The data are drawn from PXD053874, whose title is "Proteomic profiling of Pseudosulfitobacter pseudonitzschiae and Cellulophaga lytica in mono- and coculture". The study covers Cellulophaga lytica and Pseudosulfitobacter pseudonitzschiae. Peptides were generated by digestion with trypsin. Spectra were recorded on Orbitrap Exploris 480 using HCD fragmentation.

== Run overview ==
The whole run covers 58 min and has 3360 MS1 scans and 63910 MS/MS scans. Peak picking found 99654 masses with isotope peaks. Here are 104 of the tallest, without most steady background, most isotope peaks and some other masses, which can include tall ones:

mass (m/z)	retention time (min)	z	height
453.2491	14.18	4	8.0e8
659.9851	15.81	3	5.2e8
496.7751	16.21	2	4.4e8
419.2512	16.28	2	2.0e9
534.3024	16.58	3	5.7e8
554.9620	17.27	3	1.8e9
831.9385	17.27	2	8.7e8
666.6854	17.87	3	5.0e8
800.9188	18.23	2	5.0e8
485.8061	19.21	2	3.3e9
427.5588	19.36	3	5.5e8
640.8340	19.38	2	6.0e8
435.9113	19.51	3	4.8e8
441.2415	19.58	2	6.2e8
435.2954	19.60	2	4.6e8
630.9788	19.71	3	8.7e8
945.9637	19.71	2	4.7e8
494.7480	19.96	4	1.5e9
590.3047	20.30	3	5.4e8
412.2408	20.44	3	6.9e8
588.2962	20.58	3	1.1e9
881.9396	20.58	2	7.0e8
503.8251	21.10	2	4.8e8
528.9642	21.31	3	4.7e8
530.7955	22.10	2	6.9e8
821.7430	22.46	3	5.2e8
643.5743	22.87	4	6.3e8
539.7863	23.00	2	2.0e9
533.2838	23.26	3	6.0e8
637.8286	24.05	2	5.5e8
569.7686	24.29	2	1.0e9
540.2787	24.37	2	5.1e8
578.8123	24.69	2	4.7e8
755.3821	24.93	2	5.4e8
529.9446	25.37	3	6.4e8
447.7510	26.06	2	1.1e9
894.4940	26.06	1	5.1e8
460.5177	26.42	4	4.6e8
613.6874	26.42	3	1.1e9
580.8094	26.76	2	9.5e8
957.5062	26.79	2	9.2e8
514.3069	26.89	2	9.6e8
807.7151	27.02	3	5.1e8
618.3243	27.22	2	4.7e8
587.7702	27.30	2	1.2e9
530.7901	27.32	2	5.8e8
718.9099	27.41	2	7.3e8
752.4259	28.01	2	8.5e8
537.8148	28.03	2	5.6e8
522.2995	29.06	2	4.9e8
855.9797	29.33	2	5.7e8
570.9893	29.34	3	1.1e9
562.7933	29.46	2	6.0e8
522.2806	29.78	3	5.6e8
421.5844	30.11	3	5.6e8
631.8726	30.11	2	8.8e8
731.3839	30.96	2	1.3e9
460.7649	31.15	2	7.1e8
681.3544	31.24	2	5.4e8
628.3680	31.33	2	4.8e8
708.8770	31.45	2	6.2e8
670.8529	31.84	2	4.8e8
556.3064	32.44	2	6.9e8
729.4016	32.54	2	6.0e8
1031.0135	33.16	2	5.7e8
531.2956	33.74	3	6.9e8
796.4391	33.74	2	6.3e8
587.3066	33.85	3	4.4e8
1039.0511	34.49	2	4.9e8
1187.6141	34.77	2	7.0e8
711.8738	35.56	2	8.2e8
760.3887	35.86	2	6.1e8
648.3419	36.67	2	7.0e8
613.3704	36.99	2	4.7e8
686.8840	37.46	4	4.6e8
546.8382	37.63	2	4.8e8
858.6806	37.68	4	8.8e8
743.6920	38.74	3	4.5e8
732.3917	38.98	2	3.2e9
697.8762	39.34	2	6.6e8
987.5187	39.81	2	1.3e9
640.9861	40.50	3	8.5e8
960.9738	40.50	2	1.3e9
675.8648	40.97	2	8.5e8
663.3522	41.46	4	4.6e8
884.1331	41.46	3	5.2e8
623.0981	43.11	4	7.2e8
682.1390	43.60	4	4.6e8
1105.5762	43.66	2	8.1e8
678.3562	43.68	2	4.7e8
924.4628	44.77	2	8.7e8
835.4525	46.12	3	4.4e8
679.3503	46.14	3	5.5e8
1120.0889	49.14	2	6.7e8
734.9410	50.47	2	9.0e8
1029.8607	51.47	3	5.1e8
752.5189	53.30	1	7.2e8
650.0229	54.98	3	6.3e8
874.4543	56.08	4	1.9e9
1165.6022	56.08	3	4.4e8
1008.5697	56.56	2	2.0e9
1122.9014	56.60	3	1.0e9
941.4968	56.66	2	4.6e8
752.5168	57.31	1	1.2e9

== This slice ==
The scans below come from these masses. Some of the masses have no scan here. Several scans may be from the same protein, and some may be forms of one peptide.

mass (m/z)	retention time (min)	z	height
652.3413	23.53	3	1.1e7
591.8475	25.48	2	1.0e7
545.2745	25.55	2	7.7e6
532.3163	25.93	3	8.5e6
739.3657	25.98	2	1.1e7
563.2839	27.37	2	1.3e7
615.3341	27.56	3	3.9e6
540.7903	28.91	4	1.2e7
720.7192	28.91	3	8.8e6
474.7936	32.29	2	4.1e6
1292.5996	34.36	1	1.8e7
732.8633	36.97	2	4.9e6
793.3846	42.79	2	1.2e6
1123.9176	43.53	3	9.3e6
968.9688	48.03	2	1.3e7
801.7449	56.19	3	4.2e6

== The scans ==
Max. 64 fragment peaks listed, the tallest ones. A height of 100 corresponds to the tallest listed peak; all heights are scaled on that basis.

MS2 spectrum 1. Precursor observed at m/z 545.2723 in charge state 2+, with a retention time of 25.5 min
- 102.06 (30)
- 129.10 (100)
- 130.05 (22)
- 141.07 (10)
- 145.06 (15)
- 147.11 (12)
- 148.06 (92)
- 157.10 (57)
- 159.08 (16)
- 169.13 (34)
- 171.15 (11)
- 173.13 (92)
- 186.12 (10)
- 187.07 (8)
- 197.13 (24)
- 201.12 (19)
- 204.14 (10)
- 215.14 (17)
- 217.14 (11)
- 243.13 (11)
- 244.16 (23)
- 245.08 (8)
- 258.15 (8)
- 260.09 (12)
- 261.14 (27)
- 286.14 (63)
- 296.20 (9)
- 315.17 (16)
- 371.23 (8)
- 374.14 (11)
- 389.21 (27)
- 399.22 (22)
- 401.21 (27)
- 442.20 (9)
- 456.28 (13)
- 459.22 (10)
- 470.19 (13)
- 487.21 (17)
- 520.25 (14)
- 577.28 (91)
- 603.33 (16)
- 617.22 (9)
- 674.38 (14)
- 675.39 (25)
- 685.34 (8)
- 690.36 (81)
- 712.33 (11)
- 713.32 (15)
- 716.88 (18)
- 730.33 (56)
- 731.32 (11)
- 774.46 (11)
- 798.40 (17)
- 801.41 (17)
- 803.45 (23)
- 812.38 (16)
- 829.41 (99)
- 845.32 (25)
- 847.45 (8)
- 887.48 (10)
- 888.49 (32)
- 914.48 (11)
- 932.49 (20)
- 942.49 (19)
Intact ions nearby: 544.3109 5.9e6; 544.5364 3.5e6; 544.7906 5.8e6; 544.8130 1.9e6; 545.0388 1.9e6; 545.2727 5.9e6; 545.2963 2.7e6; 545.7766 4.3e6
Peak assignments:
148.06,y1
261.14,y2
603.33,y5
145.06,b2
260.09,b3
374.14,b4
487.21,b5
730.33,b7
829.41,b8
942.49,b9
130.05,y1-H2O
243.13,y2-H2O
470.19,b5-NH3
712.33,b7-H2O
713.32,b7-NH3
812.38,b8-NH3
459.22,a5
801.41,a8
456.28,internal LKDV
102.06,E immonium
Likeliest peptide: SGDNLKDVLE
ID confidence: highly likely

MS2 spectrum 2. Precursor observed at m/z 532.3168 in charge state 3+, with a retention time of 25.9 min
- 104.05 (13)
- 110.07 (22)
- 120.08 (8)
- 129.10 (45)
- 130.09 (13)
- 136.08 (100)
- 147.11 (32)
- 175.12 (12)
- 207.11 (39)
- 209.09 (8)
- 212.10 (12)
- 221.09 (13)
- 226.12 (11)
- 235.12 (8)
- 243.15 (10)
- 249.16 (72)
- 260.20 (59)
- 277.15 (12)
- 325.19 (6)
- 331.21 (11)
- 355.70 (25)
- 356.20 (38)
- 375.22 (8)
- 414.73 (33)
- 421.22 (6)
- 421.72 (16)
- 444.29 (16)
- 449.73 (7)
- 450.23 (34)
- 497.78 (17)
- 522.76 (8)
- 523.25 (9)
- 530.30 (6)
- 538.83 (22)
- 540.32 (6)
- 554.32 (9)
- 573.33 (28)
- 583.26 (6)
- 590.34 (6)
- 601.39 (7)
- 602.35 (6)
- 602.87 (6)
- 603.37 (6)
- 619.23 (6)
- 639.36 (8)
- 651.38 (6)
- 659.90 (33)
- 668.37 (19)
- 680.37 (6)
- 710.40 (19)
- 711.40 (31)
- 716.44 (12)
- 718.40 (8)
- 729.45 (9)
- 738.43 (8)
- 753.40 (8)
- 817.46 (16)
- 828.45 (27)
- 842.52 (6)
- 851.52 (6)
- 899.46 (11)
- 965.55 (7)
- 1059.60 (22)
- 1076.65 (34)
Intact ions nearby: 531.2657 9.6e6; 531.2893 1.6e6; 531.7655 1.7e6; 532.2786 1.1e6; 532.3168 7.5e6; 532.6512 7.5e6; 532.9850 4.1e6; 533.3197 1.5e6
Peak assignments:
147.11,y1
260.20,y2
375.22,y3
601.39,y5
729.45,y6
1076.65,y9
538.83,y9²⁺
602.87,y10²⁺
659.90,y11²⁺
716.44,y12²⁺
277.15,b2
753.40,b6
497.78,b8²⁺
554.32,b9²⁺
668.37,b11²⁺
129.10,y1-H2O
130.09,y1-NH3
651.38,y11-NH3²⁺
602.35,b10-NH3²⁺
249.16,a2
243.15,internal NK
110.07,H immonium
136.08,Y immonium
603.37,y10²⁺ isotope
Likeliest peptide: YINKPHIQIIDLK
ID confidence: almost certain

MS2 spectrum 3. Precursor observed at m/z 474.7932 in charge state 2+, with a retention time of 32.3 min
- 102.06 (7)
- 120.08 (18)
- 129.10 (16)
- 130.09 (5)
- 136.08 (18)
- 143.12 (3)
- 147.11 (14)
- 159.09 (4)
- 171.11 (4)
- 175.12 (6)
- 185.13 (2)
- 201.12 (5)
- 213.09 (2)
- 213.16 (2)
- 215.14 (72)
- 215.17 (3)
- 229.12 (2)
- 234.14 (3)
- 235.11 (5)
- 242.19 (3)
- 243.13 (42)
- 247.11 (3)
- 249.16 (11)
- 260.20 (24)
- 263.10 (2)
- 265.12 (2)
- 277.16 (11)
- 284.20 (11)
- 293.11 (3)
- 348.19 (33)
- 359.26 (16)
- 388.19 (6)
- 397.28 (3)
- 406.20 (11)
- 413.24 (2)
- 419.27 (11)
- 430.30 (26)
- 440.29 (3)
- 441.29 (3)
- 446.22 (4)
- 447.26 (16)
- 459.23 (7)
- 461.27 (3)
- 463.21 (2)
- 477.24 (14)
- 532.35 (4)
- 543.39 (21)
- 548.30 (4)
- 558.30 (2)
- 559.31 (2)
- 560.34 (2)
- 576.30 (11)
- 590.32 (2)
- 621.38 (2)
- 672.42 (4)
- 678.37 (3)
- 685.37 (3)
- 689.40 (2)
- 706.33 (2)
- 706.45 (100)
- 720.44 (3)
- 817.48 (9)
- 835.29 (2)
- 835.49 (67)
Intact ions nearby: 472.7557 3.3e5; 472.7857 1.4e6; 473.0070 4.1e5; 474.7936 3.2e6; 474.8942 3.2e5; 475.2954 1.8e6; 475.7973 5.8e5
Peak assignments: none
Likeliest peptide: no reliable match

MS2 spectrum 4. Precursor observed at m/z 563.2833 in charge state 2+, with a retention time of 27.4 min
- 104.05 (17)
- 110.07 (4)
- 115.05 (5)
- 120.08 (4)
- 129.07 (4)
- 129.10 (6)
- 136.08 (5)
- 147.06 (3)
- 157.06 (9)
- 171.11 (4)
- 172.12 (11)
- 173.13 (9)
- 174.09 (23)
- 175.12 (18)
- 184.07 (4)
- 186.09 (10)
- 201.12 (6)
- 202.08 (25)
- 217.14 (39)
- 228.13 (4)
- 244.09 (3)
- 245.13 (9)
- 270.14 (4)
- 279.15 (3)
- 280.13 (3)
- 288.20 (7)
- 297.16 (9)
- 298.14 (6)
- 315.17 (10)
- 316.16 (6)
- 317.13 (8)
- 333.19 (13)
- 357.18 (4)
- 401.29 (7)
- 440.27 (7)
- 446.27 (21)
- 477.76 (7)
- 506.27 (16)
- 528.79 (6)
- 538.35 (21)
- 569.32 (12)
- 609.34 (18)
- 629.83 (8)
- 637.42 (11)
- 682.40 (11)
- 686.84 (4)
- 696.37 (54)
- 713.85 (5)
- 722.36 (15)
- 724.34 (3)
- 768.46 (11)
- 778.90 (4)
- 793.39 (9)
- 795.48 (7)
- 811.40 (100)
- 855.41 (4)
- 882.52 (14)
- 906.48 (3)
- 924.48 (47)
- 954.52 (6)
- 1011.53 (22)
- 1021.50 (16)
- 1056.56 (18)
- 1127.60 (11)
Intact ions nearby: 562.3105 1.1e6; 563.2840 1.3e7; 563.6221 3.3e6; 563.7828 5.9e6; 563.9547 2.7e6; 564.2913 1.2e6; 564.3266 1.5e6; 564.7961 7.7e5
Peak assignments:
175.12,y1
333.19,y3
446.27,y4
609.34,y5
696.37,y6
811.40,y7
924.48,y8
202.08,b2
315.17,b3
316.16,y3-NH3
184.07,b2-H2O
297.16,b3-H2O
298.14,b3-NH3
174.09,a2
173.13,internal SL-CO
201.12,internal SL
136.08,Y immonium
Likeliest peptide: NSLDSYLSAR
ID confidence: almost certain

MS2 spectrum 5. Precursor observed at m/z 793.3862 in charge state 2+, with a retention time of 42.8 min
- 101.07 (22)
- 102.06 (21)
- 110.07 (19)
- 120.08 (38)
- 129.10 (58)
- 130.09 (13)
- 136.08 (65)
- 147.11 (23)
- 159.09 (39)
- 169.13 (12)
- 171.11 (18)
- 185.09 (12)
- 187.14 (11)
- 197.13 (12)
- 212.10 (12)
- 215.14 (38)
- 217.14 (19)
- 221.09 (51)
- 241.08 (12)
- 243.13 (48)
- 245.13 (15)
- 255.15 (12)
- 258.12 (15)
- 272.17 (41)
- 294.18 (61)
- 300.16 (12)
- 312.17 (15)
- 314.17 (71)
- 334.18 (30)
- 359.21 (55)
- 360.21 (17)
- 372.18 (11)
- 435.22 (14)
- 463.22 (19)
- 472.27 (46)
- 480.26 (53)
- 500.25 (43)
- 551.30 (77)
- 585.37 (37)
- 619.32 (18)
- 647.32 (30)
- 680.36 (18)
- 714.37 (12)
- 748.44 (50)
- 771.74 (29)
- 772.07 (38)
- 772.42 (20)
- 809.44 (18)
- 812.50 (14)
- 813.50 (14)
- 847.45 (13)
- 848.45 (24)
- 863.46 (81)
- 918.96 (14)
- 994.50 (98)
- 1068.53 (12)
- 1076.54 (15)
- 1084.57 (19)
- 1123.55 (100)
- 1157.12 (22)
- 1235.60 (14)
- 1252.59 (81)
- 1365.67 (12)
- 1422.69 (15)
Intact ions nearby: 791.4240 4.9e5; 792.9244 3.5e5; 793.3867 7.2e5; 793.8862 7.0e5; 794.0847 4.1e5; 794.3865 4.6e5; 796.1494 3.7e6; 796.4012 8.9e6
Peak assignments:
272.17,y2
359.21,y3
585.37,y5
748.44,y6
863.46,y7
994.50,y8
1123.55,y9
1252.59,y10
1365.67,y11
1422.69,y12
221.09,b2
334.18,b3
463.22,b4
255.15,y2-NH3
435.22,a4
300.16,internal GLE
372.18,internal LEE
102.06,E immonium
136.08,Y immonium
Likeliest peptide: YGLEEMDYLLSPR
ID confidence: almost certain

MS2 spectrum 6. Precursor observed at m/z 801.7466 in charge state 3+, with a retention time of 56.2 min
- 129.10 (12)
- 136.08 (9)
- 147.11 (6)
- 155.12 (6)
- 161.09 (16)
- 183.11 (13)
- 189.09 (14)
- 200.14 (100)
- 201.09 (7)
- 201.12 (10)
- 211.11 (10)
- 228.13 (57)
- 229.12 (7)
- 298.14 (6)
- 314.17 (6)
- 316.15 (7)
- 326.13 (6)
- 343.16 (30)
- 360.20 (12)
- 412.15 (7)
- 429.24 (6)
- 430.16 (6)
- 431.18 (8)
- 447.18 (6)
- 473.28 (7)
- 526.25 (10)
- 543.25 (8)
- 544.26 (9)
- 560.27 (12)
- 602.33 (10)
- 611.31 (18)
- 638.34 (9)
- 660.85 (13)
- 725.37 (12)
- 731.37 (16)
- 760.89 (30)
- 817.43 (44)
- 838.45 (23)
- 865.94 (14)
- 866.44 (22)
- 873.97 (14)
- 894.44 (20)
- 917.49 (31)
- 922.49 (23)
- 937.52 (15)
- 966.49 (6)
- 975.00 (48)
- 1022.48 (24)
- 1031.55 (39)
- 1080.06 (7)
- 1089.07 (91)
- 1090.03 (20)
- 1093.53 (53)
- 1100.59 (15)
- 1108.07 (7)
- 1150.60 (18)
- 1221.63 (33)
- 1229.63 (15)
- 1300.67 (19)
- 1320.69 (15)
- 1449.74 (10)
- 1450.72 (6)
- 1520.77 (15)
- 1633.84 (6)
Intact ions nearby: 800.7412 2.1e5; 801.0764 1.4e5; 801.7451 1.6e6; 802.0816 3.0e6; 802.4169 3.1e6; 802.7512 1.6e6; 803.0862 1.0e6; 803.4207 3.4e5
Peak assignments:
147.11,y1
638.34,y5
838.45,y7
937.52,y8
1100.59,y9
1229.63,y10
1300.67,y11
865.94,y15²⁺
922.49,y16²⁺
1108.07,y20²⁺
189.09,b2
447.18,b5
560.27,b6
129.10,y1-H2O
430.16,b5-NH3
161.09,a2
136.08,Y immonium
866.44,y15²⁺ isotope
Likeliest peptide: TSGSNIISETLAEYVSLMTMKK
ID confidence: almost certain

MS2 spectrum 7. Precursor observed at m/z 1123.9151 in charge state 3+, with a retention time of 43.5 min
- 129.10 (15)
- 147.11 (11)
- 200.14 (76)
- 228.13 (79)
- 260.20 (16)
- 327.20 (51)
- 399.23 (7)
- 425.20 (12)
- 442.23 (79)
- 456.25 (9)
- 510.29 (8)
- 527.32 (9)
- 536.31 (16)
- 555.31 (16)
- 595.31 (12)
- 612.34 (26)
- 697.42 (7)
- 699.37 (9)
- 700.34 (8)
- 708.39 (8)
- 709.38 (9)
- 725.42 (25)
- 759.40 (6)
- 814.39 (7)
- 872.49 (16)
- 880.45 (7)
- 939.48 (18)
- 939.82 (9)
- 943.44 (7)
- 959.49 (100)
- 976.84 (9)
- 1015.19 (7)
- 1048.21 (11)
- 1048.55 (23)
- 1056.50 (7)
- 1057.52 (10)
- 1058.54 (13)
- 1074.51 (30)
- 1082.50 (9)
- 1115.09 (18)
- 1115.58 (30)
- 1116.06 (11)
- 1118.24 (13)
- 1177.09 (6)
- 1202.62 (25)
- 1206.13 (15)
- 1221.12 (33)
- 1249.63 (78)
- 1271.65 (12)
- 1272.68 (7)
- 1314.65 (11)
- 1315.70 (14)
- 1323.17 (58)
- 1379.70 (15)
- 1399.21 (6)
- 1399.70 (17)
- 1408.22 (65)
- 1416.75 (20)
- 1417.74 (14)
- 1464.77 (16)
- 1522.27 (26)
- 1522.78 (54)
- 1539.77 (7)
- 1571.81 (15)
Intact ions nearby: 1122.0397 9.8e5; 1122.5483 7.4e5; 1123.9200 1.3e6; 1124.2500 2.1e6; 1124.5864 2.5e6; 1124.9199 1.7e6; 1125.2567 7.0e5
Peak assignments:
147.11,y1
260.20,y2
536.31,y4
699.37,y5
959.49,y7
1074.51,y8
1202.62,y9
1315.70,y10
1416.75,y11
1058.54,y17²⁺
1115.09,y18²⁺
1221.12,y20²⁺
1249.63,y21²⁺
1323.17,y22²⁺
1379.70,y23²⁺
1408.22,y24²⁺
1464.77,y25²⁺
1522.27,y26²⁺
1015.19,y26³⁺
1571.81,y27²⁺
1048.21,y27³⁺
228.13,b2
327.20,b3
442.23,b4
555.31,b5
612.34,b6
725.42,b7
872.49,b8
1206.13,b22²⁺
1417.74,b25²⁺
129.10,y1-H2O
1056.50,y8-H2O
1399.70,y11-NH3
1314.65,y22-NH3²⁺
1399.21,y24-H2O²⁺
425.20,b4-NH3
595.31,b6-NH3
708.39,b7-NH3
200.14,a2
527.32,a5
697.42,a7
1118.24,prec-NH3³⁺
399.23,internal DIGL
1048.55,y27³⁺ isotope
1115.58,y18²⁺ isotope
1522.78,y26²⁺ isotope
Likeliest peptide: NLVDIGLFGPDIKNDENVTIKN[Deamidated]PYYFELK
ID confidence: almost certain

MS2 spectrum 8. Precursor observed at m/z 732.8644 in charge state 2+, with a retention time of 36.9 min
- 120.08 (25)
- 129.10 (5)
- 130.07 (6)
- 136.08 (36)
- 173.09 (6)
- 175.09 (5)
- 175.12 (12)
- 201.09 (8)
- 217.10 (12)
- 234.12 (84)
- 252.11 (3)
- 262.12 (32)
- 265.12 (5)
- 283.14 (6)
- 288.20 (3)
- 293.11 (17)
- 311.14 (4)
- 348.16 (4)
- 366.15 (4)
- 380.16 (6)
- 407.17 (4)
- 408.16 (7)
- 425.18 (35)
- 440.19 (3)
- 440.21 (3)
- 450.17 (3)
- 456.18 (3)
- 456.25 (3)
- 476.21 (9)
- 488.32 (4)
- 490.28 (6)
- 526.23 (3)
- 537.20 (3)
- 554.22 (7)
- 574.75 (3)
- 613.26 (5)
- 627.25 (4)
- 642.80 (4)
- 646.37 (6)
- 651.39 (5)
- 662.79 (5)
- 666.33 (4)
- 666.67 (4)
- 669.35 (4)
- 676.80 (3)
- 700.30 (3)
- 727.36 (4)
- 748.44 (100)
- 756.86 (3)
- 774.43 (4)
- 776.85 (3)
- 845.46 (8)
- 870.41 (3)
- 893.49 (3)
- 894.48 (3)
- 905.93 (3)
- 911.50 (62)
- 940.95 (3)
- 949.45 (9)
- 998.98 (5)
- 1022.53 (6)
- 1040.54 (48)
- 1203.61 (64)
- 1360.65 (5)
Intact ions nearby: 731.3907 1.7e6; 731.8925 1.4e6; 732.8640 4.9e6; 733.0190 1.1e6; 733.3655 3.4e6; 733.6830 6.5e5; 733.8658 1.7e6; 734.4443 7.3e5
Peak assignments:
175.12,y1
288.20,y2
488.32,y4
651.39,y5
748.44,y6
911.50,y7
456.25,y7²⁺
1040.54,y8
1203.61,y9
262.12,b2
425.18,b3
554.22,b4
893.49,y7-H2O
1022.53,y8-H2O
407.17,b3-H2O
408.16,b3-NH3
537.20,b4-NH3
234.12,a2
526.23,a4
265.12,internal YE-CO
283.14,internal FY-CO
293.11,internal YE
311.14,internal FY
348.16,internal PYS
456.18,internal YEY
120.08,F immonium
136.08,Y immonium
Likeliest peptide: NFYEYPYSIIR
ID confidence: almost certain

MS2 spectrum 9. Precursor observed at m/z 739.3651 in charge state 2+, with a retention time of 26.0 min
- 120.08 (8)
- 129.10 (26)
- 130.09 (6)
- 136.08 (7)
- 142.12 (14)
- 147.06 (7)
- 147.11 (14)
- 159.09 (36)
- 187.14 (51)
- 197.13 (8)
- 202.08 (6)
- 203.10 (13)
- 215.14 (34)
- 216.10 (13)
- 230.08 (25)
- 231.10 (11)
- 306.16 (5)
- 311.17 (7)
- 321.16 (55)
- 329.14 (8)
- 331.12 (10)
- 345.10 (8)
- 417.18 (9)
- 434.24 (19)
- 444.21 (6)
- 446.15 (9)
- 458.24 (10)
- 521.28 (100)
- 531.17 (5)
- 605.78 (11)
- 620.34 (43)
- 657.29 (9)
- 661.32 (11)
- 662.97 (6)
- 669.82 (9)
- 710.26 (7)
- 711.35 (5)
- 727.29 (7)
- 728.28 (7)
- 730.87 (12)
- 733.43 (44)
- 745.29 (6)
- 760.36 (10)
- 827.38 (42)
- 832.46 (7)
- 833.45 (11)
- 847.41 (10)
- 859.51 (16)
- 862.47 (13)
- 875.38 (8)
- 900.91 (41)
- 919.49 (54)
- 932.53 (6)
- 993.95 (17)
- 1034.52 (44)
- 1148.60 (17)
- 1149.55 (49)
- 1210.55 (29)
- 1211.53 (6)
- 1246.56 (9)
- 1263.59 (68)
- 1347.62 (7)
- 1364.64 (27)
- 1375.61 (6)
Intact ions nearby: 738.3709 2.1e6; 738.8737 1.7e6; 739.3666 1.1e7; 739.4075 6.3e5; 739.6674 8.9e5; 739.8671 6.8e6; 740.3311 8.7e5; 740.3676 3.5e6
Peak assignments: none
Likeliest peptide: unknown

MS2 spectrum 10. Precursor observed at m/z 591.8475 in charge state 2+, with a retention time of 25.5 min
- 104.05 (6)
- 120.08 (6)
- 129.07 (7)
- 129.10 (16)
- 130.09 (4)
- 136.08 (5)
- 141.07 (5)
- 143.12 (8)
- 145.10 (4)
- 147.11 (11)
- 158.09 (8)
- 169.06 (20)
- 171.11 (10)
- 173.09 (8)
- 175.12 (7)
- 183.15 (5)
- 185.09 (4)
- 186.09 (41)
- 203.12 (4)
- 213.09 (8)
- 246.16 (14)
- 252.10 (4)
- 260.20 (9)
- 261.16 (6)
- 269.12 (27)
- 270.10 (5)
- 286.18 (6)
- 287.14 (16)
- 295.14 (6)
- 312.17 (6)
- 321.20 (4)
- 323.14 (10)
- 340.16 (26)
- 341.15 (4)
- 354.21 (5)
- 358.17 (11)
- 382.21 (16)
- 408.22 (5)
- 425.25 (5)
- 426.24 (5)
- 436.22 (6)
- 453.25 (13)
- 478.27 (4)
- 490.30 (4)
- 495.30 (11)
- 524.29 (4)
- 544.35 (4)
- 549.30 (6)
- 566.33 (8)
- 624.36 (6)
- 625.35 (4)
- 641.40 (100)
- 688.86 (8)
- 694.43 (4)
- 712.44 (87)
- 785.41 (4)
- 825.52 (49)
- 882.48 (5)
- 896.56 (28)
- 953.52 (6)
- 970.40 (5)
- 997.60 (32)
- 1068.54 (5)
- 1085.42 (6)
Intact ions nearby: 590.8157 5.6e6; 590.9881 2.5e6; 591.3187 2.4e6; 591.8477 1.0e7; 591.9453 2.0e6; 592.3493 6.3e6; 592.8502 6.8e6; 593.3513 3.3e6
Peak assignments:
147.11,y1
260.20,y2
544.35,y5
641.40,y6
321.20,y6²⁺
712.44,y7
825.52,y8
896.56,y9
997.60,y10
186.09,b2
287.14,b3
358.17,b4
129.10,y1-H2O
130.09,y1-NH3
490.30,y10-H2O²⁺
169.06,b2-NH3
269.12,b3-H2O
340.16,b4-H2O
341.15,b4-NH3
453.25,b5-H2O
524.29,b6-H2O
158.09,a2
145.10,internal TA-CO
173.09,internal TA
286.18,internal TAI
382.21,internal PGNL
495.30,internal PGNLI
Likeliest peptide: GQTAIAPGNLIK
ID confidence: almost certain

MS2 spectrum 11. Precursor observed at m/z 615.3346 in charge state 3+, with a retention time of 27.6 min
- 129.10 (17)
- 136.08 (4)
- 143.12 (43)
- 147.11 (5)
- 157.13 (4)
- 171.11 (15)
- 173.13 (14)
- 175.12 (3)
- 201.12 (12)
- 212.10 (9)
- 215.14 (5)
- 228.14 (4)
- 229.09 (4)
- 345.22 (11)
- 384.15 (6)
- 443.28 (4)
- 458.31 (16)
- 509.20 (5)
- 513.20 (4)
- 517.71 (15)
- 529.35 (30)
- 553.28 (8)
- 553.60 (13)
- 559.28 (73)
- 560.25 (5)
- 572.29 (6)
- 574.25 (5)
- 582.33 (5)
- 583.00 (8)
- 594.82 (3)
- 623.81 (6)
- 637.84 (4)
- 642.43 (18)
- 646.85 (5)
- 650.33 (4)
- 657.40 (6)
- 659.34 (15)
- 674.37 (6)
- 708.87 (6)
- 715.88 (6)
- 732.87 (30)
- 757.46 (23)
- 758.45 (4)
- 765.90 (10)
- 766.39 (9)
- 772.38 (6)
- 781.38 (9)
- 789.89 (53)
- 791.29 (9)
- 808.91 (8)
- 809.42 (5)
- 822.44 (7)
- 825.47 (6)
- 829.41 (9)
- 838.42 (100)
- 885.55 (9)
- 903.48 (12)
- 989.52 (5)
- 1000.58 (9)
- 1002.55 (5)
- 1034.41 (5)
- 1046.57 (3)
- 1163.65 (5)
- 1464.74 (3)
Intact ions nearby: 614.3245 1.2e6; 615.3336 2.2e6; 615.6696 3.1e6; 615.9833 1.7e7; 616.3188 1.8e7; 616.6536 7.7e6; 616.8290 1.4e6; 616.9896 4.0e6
Peak assignments:
147.11,y1
594.82,y9²⁺
659.34,y10²⁺
708.87,y11²⁺
822.44,y13²⁺
201.12,b2
129.10,y1-H2O
650.33,y10-H2O²⁺
173.13,a2
136.08,Y immonium
Likeliest peptide: SLLNVETGQHIWYRK
ID confidence: highly likely
Likely also present: AVPNGDEYDKDIALGIR (3+), giving b2 171.11, y1 175.12, y3 345.22, y4 458.31, y5 529.35, y6 642.43, y7 757.46, y8 885.55, y9 1000.58, y10 1163.65, y13 1464.74

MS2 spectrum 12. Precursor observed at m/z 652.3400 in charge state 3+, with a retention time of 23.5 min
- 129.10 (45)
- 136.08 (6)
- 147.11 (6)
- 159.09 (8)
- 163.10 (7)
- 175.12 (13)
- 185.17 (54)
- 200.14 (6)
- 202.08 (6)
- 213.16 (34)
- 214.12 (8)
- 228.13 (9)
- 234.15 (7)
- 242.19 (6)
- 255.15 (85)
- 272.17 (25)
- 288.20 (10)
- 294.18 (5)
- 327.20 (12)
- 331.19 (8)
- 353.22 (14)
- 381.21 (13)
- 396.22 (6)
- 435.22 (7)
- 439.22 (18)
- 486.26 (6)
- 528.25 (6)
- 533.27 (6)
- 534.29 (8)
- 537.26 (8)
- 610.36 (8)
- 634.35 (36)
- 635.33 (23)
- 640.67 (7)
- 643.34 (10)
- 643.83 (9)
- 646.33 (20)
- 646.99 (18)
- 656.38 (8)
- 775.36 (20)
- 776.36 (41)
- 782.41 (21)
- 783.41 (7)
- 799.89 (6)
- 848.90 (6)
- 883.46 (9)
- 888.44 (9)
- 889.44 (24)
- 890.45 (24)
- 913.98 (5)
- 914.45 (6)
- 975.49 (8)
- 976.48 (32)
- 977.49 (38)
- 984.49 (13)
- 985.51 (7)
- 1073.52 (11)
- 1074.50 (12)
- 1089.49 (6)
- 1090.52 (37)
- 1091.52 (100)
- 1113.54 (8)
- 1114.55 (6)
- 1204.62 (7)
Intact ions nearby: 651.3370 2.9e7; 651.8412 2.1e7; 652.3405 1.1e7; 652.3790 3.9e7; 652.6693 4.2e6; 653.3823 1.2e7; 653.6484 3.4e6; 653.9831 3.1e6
Peak assignments:
147.11,y1
234.15,y2
435.22,y4
534.29,y5
635.33,y6
782.41,y7
883.46,y8
984.49,y9
1113.54,y10
799.89,y14²⁺
242.19,b2
656.38,b6
486.26,b8²⁺
129.10,y1-H2O
848.90,y15-NH3²⁺
528.25,b9-NH3²⁺
646.33,prec-H2O³⁺
159.09,W immonium
Likeliest peptide: KLDNGKWETTFTVNSSK
ID confidence: highly likely

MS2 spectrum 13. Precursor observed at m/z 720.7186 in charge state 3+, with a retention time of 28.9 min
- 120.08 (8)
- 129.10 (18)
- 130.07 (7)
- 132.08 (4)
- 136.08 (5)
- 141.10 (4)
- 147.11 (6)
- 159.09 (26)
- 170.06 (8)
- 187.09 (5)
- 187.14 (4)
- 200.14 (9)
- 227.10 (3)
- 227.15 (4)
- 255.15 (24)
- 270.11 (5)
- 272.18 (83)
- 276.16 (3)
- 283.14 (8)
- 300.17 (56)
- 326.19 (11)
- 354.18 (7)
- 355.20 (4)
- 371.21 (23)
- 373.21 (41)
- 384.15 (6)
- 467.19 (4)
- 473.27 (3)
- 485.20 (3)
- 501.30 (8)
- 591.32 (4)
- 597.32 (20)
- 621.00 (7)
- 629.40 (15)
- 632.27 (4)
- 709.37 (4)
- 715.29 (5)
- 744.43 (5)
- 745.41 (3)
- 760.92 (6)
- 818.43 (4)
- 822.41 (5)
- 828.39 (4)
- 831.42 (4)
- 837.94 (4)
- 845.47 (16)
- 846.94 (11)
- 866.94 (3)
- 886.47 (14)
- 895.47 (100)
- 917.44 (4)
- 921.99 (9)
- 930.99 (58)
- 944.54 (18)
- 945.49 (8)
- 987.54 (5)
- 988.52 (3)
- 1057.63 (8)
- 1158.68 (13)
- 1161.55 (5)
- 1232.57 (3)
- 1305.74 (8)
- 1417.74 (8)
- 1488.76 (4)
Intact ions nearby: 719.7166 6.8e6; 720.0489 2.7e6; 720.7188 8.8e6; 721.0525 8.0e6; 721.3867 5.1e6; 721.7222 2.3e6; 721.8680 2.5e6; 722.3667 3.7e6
Peak assignments:
147.11,y1
276.16,y2
373.21,y3
501.30,y4
629.40,y5
744.43,y6
845.47,y7
944.54,y8
1057.63,y9
1158.68,y10
1305.74,y11
760.92,y13²⁺
818.43,y14²⁺
846.94,y15²⁺
895.47,y16²⁺
597.32,y16³⁺
930.99,y17²⁺
621.00,y17³⁺
987.54,y18²⁺
300.17,b2
371.21,b3
129.10,y1-H2O
355.20,y3-H2O
837.94,y15-H2O²⁺
886.47,y16-H2O²⁺
921.99,y17-H2O²⁺
272.18,a2
227.10,internal PE
270.11,internal PGD
384.15,internal PGDN
473.27,internal TDKK
485.20,internal PGDNT
632.27,internal PGDNTF
120.08,F immonium
159.09,W immonium
Likeliest peptide: WLAPGDNTFTIVTDKKPEK
ID confidence: almost certain

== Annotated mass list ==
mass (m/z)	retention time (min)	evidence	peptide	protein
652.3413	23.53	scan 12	KLDNGKWETTFTVNSSK	Peptidase M1 membrane alanine aminopeptidase (F0R9P8)
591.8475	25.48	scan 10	GQTAIAPGNLIK	Peptidase M1 membrane alanine aminopeptidase (F0R9P8)
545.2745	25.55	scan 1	SGDNLKDVLE	Peptidase M1 membrane alanine aminopeptidase (F0R9P8)
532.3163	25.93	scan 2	YINKPHIQIIDLK	Peptidase M1 membrane alanine aminopeptidase (F0R9P8)
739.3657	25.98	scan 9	no label	-
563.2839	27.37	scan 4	NSLDSYLSAR	Peptidase M1 membrane alanine aminopeptidase (F0R9P8)
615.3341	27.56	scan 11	SLLNVETGQHIWYRK	Peptidase M1 membrane alanine aminopeptidase (F0R9P8)
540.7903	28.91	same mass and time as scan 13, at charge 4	WLAPGDNTFTIVTDKKPEK	Peptidase M1 membrane alanine aminopeptidase (F0R9P8)
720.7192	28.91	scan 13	WLAPGDNTFTIVTDKKPEK	Peptidase M1 membrane alanine aminopeptidase (F0R9P8)
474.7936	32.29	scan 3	no label	-
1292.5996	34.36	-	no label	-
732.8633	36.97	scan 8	NFYEYPYSIIR	Peptidase M1 membrane alanine aminopeptidase (F0R9P8)
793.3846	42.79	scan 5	YGLEEMDYLLSPR	Peptidase M1 membrane alanine aminopeptidase (F0R9P8)
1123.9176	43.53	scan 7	NLVDIGLFGPDIKNDENVTIKN[Deamidated]PYYFELK	Peptidase M1 membrane alanine aminopeptidase (F0R9P8)
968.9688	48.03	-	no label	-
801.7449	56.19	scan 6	TSGSNIISETLAEYVSLMTMKK	Peptidase M1 membrane alanine aminopeptidase (F0R9P8)

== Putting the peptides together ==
- Scans 1, 2, 4, 5, 6, 7, 8, 10, 11, 12 and 13: 11 peptides of Peptidase M1 membrane alanine aminopeptidase (Celly_1556, F0R9P8). These scans cover residues 613-625, 756-768, 797-808, 883-893, 954-975, 988-997, 1006-1020, 1099-1115, 1132-1179 and 1193-1202 of its 1202 residues.